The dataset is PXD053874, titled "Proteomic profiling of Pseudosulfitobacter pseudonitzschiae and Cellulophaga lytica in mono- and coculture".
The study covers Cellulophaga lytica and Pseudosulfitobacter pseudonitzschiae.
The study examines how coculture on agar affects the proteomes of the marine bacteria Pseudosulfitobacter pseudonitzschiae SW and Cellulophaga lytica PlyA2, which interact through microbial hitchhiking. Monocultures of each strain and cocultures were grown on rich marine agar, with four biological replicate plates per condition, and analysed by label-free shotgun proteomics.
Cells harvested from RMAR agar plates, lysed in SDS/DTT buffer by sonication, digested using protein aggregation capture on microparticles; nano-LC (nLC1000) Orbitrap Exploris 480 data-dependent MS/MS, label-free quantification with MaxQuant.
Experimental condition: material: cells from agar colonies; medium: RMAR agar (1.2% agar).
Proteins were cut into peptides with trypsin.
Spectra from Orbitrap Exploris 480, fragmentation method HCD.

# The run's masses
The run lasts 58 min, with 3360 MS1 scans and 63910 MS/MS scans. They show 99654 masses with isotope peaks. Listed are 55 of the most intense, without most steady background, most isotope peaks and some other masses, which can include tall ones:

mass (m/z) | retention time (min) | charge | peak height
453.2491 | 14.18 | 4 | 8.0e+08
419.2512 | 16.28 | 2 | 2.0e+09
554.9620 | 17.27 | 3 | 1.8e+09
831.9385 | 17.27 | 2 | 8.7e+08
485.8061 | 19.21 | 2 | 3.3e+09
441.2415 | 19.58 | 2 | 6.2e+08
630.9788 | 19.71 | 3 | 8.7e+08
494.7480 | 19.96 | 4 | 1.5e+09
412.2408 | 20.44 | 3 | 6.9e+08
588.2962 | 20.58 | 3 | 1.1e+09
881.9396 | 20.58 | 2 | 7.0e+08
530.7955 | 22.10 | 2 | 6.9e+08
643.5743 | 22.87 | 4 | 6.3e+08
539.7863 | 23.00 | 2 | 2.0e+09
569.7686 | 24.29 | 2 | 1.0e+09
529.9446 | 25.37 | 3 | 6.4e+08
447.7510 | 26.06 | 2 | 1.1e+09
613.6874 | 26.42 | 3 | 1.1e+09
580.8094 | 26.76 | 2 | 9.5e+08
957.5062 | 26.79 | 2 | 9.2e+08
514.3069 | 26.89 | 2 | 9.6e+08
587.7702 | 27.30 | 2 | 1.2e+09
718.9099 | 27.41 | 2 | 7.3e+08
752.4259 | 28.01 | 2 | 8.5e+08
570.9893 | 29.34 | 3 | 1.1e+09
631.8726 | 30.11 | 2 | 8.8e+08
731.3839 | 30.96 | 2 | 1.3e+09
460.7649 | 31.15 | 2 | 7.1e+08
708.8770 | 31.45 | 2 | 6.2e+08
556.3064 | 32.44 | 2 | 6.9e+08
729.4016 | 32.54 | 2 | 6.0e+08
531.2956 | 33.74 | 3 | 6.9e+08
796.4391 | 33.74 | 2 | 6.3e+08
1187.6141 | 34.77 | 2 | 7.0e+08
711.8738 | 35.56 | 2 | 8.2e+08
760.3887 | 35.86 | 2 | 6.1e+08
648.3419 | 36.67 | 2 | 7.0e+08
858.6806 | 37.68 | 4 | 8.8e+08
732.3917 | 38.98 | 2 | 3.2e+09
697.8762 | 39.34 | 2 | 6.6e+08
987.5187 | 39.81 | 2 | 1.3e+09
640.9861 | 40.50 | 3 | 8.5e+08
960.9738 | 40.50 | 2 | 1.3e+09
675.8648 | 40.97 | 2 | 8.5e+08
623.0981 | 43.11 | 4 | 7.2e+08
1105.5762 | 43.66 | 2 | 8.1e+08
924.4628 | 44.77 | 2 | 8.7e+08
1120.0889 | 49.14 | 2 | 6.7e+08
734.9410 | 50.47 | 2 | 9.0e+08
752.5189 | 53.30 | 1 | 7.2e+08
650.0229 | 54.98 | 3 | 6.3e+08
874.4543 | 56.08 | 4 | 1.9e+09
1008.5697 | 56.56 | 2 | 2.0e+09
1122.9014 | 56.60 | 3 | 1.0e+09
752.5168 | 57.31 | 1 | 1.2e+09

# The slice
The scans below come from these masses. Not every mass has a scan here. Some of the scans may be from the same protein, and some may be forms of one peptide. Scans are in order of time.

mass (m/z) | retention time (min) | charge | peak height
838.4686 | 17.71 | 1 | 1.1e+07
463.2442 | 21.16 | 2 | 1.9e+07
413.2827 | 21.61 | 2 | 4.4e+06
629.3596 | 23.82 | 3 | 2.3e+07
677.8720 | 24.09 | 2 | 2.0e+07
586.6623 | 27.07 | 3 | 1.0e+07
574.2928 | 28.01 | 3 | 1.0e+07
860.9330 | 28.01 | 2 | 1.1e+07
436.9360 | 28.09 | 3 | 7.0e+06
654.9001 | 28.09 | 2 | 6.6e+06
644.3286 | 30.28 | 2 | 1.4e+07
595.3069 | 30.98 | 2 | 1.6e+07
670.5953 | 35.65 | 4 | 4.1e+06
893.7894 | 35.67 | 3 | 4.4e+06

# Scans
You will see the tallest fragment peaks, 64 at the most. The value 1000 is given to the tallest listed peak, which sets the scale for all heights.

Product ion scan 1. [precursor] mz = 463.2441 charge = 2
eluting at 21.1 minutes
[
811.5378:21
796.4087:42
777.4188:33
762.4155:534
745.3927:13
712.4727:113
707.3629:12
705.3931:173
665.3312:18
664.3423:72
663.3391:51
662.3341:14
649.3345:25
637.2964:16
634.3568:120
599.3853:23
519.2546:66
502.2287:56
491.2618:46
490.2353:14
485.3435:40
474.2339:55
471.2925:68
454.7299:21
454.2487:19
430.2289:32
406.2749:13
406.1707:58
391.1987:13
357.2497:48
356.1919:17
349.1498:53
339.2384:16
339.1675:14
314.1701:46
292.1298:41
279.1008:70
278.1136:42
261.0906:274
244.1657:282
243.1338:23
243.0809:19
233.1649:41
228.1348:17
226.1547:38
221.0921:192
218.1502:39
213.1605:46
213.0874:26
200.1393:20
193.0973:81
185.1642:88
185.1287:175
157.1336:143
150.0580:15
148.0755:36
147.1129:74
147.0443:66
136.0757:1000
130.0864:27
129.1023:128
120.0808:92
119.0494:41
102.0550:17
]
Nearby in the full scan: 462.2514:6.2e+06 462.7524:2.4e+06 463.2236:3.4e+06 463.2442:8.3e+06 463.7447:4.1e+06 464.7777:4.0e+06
Peaks accounted for:
mz,ion
136.0757,Y immonium
762.4155,y7
244.1657,y2
221.0921,b2
705.3931,y6
129.1023,y1-H2O
634.3568,y5
193.0973,a2
147.1129,y1
471.2925,y4
406.1707,int(GAYN)
349.1498,int(AYN)
357.2497,y3
278.1136,int(YN)
292.1298,b3
226.1547,y2-H2O
130.0864,y1-NH3
454.7299,p-NH3²⁺
200.1393,int(NL-CO)
228.1348,int(NL)
339.2384,y3-H2O
391.1987,int(YNL)
745.3927,y7-NH3
Peptide call: YGAYNLPK
Chance of being right: 0.99
Other candidates: none in contention
Another precursor seems to contribute: LVLNPLKK (2+), giving b2 213.1605, y4 485.3435, y5 599.3853, y6 712.4727, y7 811.5378

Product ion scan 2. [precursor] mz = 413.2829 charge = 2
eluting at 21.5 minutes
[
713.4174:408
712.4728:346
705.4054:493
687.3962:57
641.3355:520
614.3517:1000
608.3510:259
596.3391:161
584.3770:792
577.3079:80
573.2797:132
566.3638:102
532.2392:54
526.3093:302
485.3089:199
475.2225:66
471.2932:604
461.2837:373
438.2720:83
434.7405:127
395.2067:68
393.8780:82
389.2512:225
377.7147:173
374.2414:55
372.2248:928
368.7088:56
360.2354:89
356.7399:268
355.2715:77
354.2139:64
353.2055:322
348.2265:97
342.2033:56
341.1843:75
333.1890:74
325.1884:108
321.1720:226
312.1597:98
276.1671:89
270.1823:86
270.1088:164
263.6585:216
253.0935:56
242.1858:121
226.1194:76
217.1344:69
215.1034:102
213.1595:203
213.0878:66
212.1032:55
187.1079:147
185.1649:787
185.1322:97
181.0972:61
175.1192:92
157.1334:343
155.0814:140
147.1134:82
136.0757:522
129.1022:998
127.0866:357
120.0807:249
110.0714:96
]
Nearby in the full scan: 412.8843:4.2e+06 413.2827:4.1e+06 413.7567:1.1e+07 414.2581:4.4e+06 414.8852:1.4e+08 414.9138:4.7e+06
Peaks accounted for:
mz,ion
129.1022,y1-H2O
584.3770,y5
471.2932,y4
712.4728,y6
356.7399,y6²⁺
242.1858,b2
566.3638,b5
348.2265,y6-NH3²⁺
147.1134,y1
355.2715,b3
374.2414,y3
Peptide call: IKLPNIK
Chance of being right: 0.99
Other candidates: none in contention
Another precursor seems to contribute: GPDVYPFTGRK (3+), giving b2 155.0814, b3 270.1088, y3 360.2354, y4 461.2837, b5 532.2392, y5 608.3510, y6 705.4054

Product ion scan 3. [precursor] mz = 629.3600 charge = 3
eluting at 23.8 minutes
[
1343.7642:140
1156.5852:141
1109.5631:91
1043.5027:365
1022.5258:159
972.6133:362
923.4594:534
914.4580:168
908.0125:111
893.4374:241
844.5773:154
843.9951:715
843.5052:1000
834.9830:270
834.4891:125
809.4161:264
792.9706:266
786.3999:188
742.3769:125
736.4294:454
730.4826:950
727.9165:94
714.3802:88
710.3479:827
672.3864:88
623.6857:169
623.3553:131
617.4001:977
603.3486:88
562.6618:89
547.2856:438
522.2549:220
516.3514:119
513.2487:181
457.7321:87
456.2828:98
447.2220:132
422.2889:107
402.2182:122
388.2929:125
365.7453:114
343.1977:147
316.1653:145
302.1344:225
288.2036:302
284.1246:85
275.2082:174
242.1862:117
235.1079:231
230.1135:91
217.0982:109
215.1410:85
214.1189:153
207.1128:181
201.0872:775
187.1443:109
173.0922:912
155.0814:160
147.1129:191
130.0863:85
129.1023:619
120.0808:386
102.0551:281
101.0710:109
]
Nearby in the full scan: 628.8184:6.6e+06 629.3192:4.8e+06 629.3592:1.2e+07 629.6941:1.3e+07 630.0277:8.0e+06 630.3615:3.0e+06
Peaks accounted for:
mz,ion
617.4001,y5
730.4826,y6
173.0922,a2
201.0872,b2
129.1023,y1-H2O
736.4294,y12²⁺
1043.5027,b9
972.6133,y8
102.0551,E immonium
834.9830,y14-NH3²⁺
792.9706,y13²⁺
302.1344,b3
522.2549,b9²⁺
147.1129,y1
786.3999,b7
513.2487,b9-H2O²⁺
275.2082,y2
623.6857,p-NH3³⁺
914.4580,b8
343.1977,int(ITQ)
1156.5852,b10
1343.7642,y11
623.3553,p-H2O³⁺
388.2929,y3
834.4891,y14-H2O²⁺
516.3514,y4
242.1862,int(LK)
365.7453,y6²⁺
908.0125,y15²⁺
101.0710,Q immonium
187.1443,int(TL-CO)
422.2889,y7²⁺
456.2828,int(LITQ)
727.9165,y12-NH3²⁺
230.1135,int(TQ)
562.6618,y14³⁺
672.3864,y11²⁺
457.7321,b8²⁺
215.1410,int(TL)
130.0863,y1-NH3
284.1246,b3-H2O
Peptide call: AETLKDQQELITQLKK
Chance of being right: 0.99
Other candidates: none in contention
Another precursor seems to contribute: FSVNVYGNQTK (2+), giving b2 235.1079, b5 547.2856, b6 710.3479, y7 809.4161, y8 923.4594, y9 1022.5258, y10 1109.5631

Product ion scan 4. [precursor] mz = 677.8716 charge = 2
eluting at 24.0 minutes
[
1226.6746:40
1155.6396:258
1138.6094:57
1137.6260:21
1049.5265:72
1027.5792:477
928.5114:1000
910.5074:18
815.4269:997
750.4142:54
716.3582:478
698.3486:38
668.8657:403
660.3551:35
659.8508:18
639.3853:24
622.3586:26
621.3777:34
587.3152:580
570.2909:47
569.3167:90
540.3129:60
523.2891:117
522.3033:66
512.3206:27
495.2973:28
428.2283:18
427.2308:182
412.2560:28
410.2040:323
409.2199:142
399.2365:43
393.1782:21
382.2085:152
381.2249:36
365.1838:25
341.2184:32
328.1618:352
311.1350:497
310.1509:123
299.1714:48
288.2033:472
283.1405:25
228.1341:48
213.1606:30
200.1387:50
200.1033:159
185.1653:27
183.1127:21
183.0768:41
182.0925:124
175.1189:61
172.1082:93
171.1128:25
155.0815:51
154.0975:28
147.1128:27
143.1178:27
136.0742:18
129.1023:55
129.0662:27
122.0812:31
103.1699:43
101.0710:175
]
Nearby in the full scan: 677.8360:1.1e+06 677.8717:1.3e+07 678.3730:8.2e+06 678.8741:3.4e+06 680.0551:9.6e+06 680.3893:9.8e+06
Peaks accounted for:
mz,ion
928.5114,y8
815.4269,y7
587.3152,y5
311.1350,b3-NH3
716.3582,y6
1027.5792,y9
288.2033,y2
668.8657,p-H2O²⁺
328.1618,b3
410.2040,b4-NH3
1155.6396,y10
427.2308,b4
101.0710,a1
200.1033,b2
409.2199,b4-H2O
182.0925,b2-H2O
310.1509,b3-H2O
523.2891,b5-NH3
172.1082,a2
569.3167,y10-H2O²⁺
1049.5265,b10-H2O
522.3033,b5-H2O
175.1189,y1
540.3129,b5
1138.6094,y10-NH3
750.4142,b7-H2O
200.1387,int(QV-CO)
228.1341,int(QV)
299.1714,int(AQV)
570.2909,y5-NH3
399.2365,a4
183.0768,b2-NH3
1226.6746,y11
698.3486,y6-H2O
621.3777,b6-H2O
341.2184,int(QVI)
213.1606,int(VI)
412.2560,int(AQVI)
185.1653,int(VI-CO)
512.3206,a5
622.3586,b6-NH3
639.3853,b6
1137.6260,y10-H2O
910.5074,y8-H2O
Peptide call: QAQVIVEPSDIR
Chance of being right: 0.99
Other candidates: none in contention

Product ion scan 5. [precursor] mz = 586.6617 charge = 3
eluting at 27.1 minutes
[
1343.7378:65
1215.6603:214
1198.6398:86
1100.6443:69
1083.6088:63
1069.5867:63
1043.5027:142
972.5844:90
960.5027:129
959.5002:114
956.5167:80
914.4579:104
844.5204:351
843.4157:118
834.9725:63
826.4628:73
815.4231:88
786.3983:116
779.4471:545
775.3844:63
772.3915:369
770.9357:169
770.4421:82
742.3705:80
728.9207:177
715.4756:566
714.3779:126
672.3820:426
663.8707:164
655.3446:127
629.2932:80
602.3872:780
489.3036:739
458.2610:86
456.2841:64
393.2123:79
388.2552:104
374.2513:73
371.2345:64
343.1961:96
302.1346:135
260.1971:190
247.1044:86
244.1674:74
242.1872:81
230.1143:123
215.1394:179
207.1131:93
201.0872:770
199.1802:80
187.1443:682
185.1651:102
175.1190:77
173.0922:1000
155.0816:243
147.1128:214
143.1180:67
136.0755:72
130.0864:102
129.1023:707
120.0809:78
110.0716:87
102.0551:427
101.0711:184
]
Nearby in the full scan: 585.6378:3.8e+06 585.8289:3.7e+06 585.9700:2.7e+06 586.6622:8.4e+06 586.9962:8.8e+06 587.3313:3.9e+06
Relative to scan 3, this peptide measures about 128.09 Da lighter. The peaks in common include scan 3's b2, b3, b7, b8, b9 and y1. Shifted by that mass: that scan's y3 to 260.1971 (y2 here), y4 to 388.2552 (y3 here), y5 to 489.3036 (y4 here), y6 to 602.3872 (y5 here), y8 to 844.5204 (y7 here).
Peaks accounted for:
mz,ion
173.0922,a2
602.3872,y5
201.0872,b2
489.3036,y4
129.1023,y1-H2O
187.1443,int(TL-CO)
715.4756,y6
779.4471,y13²⁺
102.0551,E immonium
672.3820,y11²⁺
844.5204,y7
147.1128,y1
1215.6603,y10
260.1971,y2
101.0711,Q immonium
215.1394,int(TL)
728.9207,y12²⁺
770.9357,y13-NH3²⁺
663.8707,y11-NH3²⁺
1043.5027,b9
302.1346,b3
230.1143,int(TQ)
786.3983,b7
914.4579,b8
388.2552,y3
130.0864,y1-NH3
343.1961,int(ITQ)
458.2610,int(TLKD)
1198.6398,y10-NH3
770.4421,y13-H2O²⁺
242.1872,y2-H2O
456.2841,int(LITQ)
1083.6088,y9-NH3
Peptide call: AETLKDQQELITQLK
Chance of being right: 0.99
Other candidates: none in contention

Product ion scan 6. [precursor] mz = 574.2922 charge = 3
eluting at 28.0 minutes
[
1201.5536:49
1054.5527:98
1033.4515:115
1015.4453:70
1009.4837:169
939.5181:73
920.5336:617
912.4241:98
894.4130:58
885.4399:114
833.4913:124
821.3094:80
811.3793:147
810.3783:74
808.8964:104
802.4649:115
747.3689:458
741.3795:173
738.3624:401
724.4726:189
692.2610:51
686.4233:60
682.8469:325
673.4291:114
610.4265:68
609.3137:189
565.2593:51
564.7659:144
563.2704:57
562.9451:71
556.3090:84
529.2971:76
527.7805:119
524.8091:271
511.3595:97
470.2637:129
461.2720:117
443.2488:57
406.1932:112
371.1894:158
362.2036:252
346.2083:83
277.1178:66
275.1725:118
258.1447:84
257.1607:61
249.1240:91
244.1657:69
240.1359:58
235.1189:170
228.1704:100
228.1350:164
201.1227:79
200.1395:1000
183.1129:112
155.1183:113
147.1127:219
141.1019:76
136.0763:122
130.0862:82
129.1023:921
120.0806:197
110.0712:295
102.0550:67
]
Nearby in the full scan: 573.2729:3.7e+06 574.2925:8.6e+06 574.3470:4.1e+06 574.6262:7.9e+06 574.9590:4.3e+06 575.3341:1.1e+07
Peaks accounted for:
mz,ion
200.1395,a2
129.1023,y1-H2O
747.3689,y12²⁺
738.3624,y12-H2O²⁺
682.8469,y11²⁺
110.0712,H immonium
362.2036,y3
147.1127,y1
120.0806,F immonium
609.3137,y10²⁺
228.1350,b2
470.2637,y8²⁺
136.0763,Y immonium
527.7805,y9²⁺
275.1725,y2
461.2720,y4
802.4649,y7
673.4291,y6
1054.5527,y9
249.1240,int(EF-CO)
258.1447,y2-NH3
130.0862,y1-NH3
939.5181,y8
102.0550,E immonium
277.1178,int(EF)
257.1607,y2-H2O
565.2593,b9-H2O²⁺
Peptide call: NIEFYDHEVIVSQK
Chance of being right: 0.99
Other candidates: none in contention

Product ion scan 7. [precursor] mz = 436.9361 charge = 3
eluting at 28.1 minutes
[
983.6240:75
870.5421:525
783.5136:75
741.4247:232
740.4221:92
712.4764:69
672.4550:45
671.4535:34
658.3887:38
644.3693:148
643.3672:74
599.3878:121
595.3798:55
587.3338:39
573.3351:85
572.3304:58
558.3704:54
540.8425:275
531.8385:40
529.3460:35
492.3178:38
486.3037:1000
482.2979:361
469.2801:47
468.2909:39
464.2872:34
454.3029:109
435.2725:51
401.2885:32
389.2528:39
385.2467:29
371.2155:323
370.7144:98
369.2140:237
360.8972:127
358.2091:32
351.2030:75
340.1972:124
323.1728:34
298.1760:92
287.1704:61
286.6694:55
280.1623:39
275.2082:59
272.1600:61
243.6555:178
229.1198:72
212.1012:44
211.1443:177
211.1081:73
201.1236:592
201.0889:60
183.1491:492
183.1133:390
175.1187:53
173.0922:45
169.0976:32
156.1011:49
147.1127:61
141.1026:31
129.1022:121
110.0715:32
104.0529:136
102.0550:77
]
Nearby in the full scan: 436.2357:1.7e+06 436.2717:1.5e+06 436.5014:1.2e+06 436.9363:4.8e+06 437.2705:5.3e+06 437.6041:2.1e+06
Peaks accounted for:
mz,ion
486.3037,y4
201.1236,a2
870.5421,y8
183.1491,int(PI-CO)
482.2979,int(PISAL)
540.8425,y10²⁺
369.2140,int(PISA)
243.6555,y4²⁺
211.1443,int(PI)
360.8972,y10³⁺
340.1972,int(PNK)
599.3878,y5
129.1022,y1-H2O
298.1760,a3
573.3351,b11-NH3²⁺
102.0550,a1
983.6240,y9
783.5136,y7
211.1081,b2-H2O
229.1198,b2
712.4764,y6
272.1600,int(ISA)
147.1127,y1
275.2082,y2
595.3798,int(PISALI)
469.2801,y4-NH3
212.1012,int(PN)
531.8385,y10-H2O²⁺
468.2909,y4-H2O
389.2528,y3
492.3178,y9²⁺
385.2467,int(ISAL)
Peptide call: EVPISALIPNKK
Chance of being right: 0.99
Other candidates: none in contention

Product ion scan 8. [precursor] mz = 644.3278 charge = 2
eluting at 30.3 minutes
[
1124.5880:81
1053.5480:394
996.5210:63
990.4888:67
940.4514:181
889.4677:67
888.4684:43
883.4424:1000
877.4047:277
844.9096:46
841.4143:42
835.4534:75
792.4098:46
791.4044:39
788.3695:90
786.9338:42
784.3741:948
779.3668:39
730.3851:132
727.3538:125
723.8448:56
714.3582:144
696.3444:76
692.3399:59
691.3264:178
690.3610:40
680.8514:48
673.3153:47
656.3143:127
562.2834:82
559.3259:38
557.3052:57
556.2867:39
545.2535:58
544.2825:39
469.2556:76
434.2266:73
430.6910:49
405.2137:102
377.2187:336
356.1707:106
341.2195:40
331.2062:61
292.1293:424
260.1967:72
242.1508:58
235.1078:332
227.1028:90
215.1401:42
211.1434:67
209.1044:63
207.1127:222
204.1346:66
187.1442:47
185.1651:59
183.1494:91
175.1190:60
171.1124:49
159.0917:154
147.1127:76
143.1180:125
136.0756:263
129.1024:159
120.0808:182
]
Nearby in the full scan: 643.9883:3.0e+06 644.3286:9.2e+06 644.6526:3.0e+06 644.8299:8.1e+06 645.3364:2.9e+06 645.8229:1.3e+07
Peaks accounted for:
mz,ion
883.4424,y8
784.3741,y7
292.1293,b3
1053.5480,y10
377.2187,a4
235.1078,b2
136.0756,Y immonium
207.1127,a2
120.0808,F immonium
656.3143,y5
143.1180,int(GI-CO)
727.3538,y6
405.2137,b4
1124.5880,y11
996.5210,y9
175.1190,y1
242.1508,int(AGI)
171.1124,int(GI)
341.2195,int(AGIV)
Peptide call: YAGIVGAYNGFR
Chance of being right: 0.99
Other candidates: none in contention
Another precursor seems to contribute: AHFLSTGPEIWEQTEGK (3+), giving y1 147.1127, y2 204.1346, b2 209.1044, b3 356.1707, y4 434.2266, b4 469.2556, b5 556.2867, y5 562.2834, y6 691.3264, b7 714.3582, y7 877.4047, b9 940.4514, y8 990.4888

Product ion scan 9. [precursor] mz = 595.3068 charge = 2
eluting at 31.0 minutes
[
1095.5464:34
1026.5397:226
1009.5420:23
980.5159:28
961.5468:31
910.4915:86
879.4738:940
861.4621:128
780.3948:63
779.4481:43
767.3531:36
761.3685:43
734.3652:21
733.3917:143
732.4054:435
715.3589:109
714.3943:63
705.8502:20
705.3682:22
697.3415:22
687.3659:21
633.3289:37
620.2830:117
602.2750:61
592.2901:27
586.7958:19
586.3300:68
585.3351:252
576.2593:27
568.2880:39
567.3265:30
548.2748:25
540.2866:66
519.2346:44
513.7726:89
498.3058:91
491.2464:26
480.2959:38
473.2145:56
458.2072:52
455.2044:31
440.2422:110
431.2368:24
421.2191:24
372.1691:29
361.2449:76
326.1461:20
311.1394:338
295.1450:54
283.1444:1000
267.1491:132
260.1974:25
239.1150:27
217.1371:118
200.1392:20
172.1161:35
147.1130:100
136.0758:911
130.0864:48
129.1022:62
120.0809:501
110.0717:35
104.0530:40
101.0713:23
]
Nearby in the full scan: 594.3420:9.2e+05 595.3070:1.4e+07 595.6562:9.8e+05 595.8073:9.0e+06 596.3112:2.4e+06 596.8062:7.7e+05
Peaks accounted for:
mz,ion
283.1444,a2
879.4738,y7
136.0758,Y immonium
120.0809,F immonium
732.4054,y6
311.1394,b2
585.3351,y5
1026.5397,y8
267.1491,int(FF-CO)
861.4621,y7-H2O
440.2422,y7²⁺
147.1130,y1
498.3058,y4
513.7726,y8²⁺
361.2449,y3
714.3943,y6-H2O
129.1022,y1-H2O
473.2145,int(FSHT)
295.1450,int(FF)
458.2072,b3
130.0864,y1-NH3
519.2346,int(FFSH)
480.2959,y4-H2O
110.0717,H immonium
567.3265,y5-H2O
372.1691,int(FSH)
239.1150,int(HT)
260.1974,y2
431.2368,y7-H2O²⁺
326.1461,int(SHT)
586.7958,p-NH3²⁺
Peptide call: YFFFSHTIK
Chance of being right: 0.99
Other candidates: none in contention

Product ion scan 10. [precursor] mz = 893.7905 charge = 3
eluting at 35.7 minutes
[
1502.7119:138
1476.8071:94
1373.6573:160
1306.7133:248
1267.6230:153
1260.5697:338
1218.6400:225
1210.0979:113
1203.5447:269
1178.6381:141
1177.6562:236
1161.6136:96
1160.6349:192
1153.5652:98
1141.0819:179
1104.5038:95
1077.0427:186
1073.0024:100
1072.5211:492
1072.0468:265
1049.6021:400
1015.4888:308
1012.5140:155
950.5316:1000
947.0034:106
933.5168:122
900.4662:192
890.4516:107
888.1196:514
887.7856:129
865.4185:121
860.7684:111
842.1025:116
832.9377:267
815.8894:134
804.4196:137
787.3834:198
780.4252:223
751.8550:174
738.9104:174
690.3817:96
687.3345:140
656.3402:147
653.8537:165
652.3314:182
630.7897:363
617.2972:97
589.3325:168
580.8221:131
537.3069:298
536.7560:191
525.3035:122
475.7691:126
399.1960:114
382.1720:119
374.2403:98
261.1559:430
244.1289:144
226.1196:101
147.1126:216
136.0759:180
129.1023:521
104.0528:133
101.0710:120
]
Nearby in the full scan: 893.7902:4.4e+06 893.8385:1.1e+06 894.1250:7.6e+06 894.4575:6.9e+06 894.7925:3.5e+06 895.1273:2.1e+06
Peaks accounted for:
mz,ion
950.5316,y8
129.1023,a2
888.1196,p-NH3³⁺
1072.5211,b11
261.1559,y2
1049.6021,y9
630.7897,b13²⁺
1260.5697,b13
1015.4888,b10
537.3069,y4
1203.5447,b12
832.9377,y15²⁺
1306.7133,y11
1177.6562,y10
780.4252,y6
147.1126,y1
787.3834,b8
900.4662,b9
1160.6349,y10-NH3
536.7560,b11²⁺
1077.0427,y19²⁺
652.3314,y5
136.0759,Y immonium
1141.0819,y20²⁺
751.8550,b15²⁺
738.9104,y13²⁺
589.3325,y10²⁺
653.8537,y11²⁺
1373.6573,b14
1012.5140,y18²⁺
656.3402,b7
244.1289,y2-NH3
687.3345,b14²⁺
1502.7119,b15
804.4196,y14²⁺
815.8894,b16²⁺
104.0528,M immonium
580.8221,y10-NH3²⁺
887.7856,p-H2O³⁺
475.7691,y8²⁺
933.5168,y8-NH3
525.3035,y9²⁺
865.4185,b17²⁺
101.0710,Q immonium
382.1720,b5-NH3
399.1960,b5
1210.0979,b23²⁺
860.7684,y24³⁺
890.4516,y16²⁺
947.0034,y17²⁺
1153.5652,b22²⁺
374.2403,y3
1476.8071,y13
Peptide call: VGNGAKEMLDGMGLEQVGLKDYLNK
Chance of being right: 0.99
Other candidates: none in contention

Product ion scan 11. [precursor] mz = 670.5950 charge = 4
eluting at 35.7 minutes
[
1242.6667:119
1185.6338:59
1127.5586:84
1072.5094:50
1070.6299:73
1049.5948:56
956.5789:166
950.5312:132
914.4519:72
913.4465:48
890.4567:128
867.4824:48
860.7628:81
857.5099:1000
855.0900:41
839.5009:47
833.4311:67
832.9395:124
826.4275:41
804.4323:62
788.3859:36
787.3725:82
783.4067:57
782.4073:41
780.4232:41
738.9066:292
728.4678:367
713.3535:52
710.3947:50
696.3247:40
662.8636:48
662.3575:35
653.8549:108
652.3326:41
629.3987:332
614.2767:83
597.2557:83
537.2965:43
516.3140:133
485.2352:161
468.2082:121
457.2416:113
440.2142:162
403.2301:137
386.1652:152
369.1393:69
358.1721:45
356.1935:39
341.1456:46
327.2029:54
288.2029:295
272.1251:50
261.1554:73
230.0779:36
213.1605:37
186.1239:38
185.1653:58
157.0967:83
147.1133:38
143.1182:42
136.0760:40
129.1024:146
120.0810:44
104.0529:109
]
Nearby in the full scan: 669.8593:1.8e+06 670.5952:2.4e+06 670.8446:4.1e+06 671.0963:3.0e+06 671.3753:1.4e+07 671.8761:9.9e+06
Same neutral mass as scan 10, at another charge and at about the same time. Shared peaks include that scan's y8, y9, y11²⁺, y13²⁺, y14²⁺, y15²⁺, y16²⁺ and y24³⁺.
Peaks accounted for:
mz,ion
738.9066,y13²⁺
129.1024,a2
950.5312,y8
890.4567,y16²⁺
832.9395,y15²⁺
104.0529,M immonium
653.8549,y11²⁺
157.0967,b2
787.3725,b8
860.7628,y24³⁺
261.1554,y2
804.4323,y14²⁺
1049.5948,y9
1072.5094,b11
710.3947,y12²⁺
537.2965,y4
780.4232,y6
652.3326,y5
136.0760,Y immonium
147.1133,y1
Peptide call: VGNGAKEMLDGMGLEQVGLKDYLNK
Chance of being right: 0.99
Other candidates: none in contention
Another precursor seems to contribute: VGDNVEVLIDIR (2+), giving b3 272.1251, y2 288.2029, b4 386.1652, y3 403.2301, b5 485.2352, y4 516.3140, b6 614.2767, y5 629.3987, y6 728.4678, b8 826.4275, y7 857.5099, y8 956.5789, y11 1242.6667

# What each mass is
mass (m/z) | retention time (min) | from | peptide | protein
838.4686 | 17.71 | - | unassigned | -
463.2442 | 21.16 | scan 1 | YGAYNLPK | Saccharopine dehydrogenase [NAD(+), L-lysine-forming] (F0RFV6)
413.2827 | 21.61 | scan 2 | IKLPNIK | Saccharopine dehydrogenase [NAD(+), L-lysine-forming] (F0RFV6)
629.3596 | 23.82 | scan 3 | AETLKDQQELITQLKK | Saccharopine dehydrogenase [NAD(+), L-lysine-forming] (F0RFV6)
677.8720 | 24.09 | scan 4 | QAQVIVEPSDIR | Saccharopine dehydrogenase [NAD(+), L-lysine-forming] (F0RFV6)
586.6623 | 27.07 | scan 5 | AETLKDQQELITQLK | Saccharopine dehydrogenase [NAD(+), L-lysine-forming] (F0RFV6)
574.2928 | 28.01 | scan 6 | NIEFYDHEVIVSQK | Saccharopine dehydrogenase [NAD(+), L-lysine-forming] (F0RFV6)
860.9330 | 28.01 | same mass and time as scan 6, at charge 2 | NIEFYDHEVIVSQK | Saccharopine dehydrogenase [NAD(+), L-lysine-forming] (F0RFV6)
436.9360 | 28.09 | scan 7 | EVPISALIPNKK | Saccharopine dehydrogenase [NAD(+), L-lysine-forming] (F0RFV6)
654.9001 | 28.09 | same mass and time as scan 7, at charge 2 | EVPISALIPNKK | Saccharopine dehydrogenase [NAD(+), L-lysine-forming] (F0RFV6)
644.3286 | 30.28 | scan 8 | YAGIVGAYNGFR | Saccharopine dehydrogenase [NAD(+), L-lysine-forming] (F0RFV6)
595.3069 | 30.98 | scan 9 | YFFFSHTIK | Saccharopine dehydrogenase [NAD(+), L-lysine-forming] (F0RFV6)
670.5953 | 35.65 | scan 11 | VGNGAKEMLDGMGLEQVGLKDYLNK | Saccharopine dehydrogenase [NAD(+), L-lysine-forming] (F0RFV6)
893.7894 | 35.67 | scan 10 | VGNGAKEMLDGMGLEQVGLKDYLNK | Saccharopine dehydrogenase [NAD(+), L-lysine-forming] (F0RFV6)

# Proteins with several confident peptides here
- Scans 1, 2, 3, 4, 5, 6, 7, 8, 9, 10 and 11: 10 peptides of Saccharopine dehydrogenase [NAD(+), L-lysine-forming] (Celly_2261, F0RFV6). These scans cover residues 33-44, 73-93, 109-122, 132-143, 149-179 and 188-212 of its 400 residues.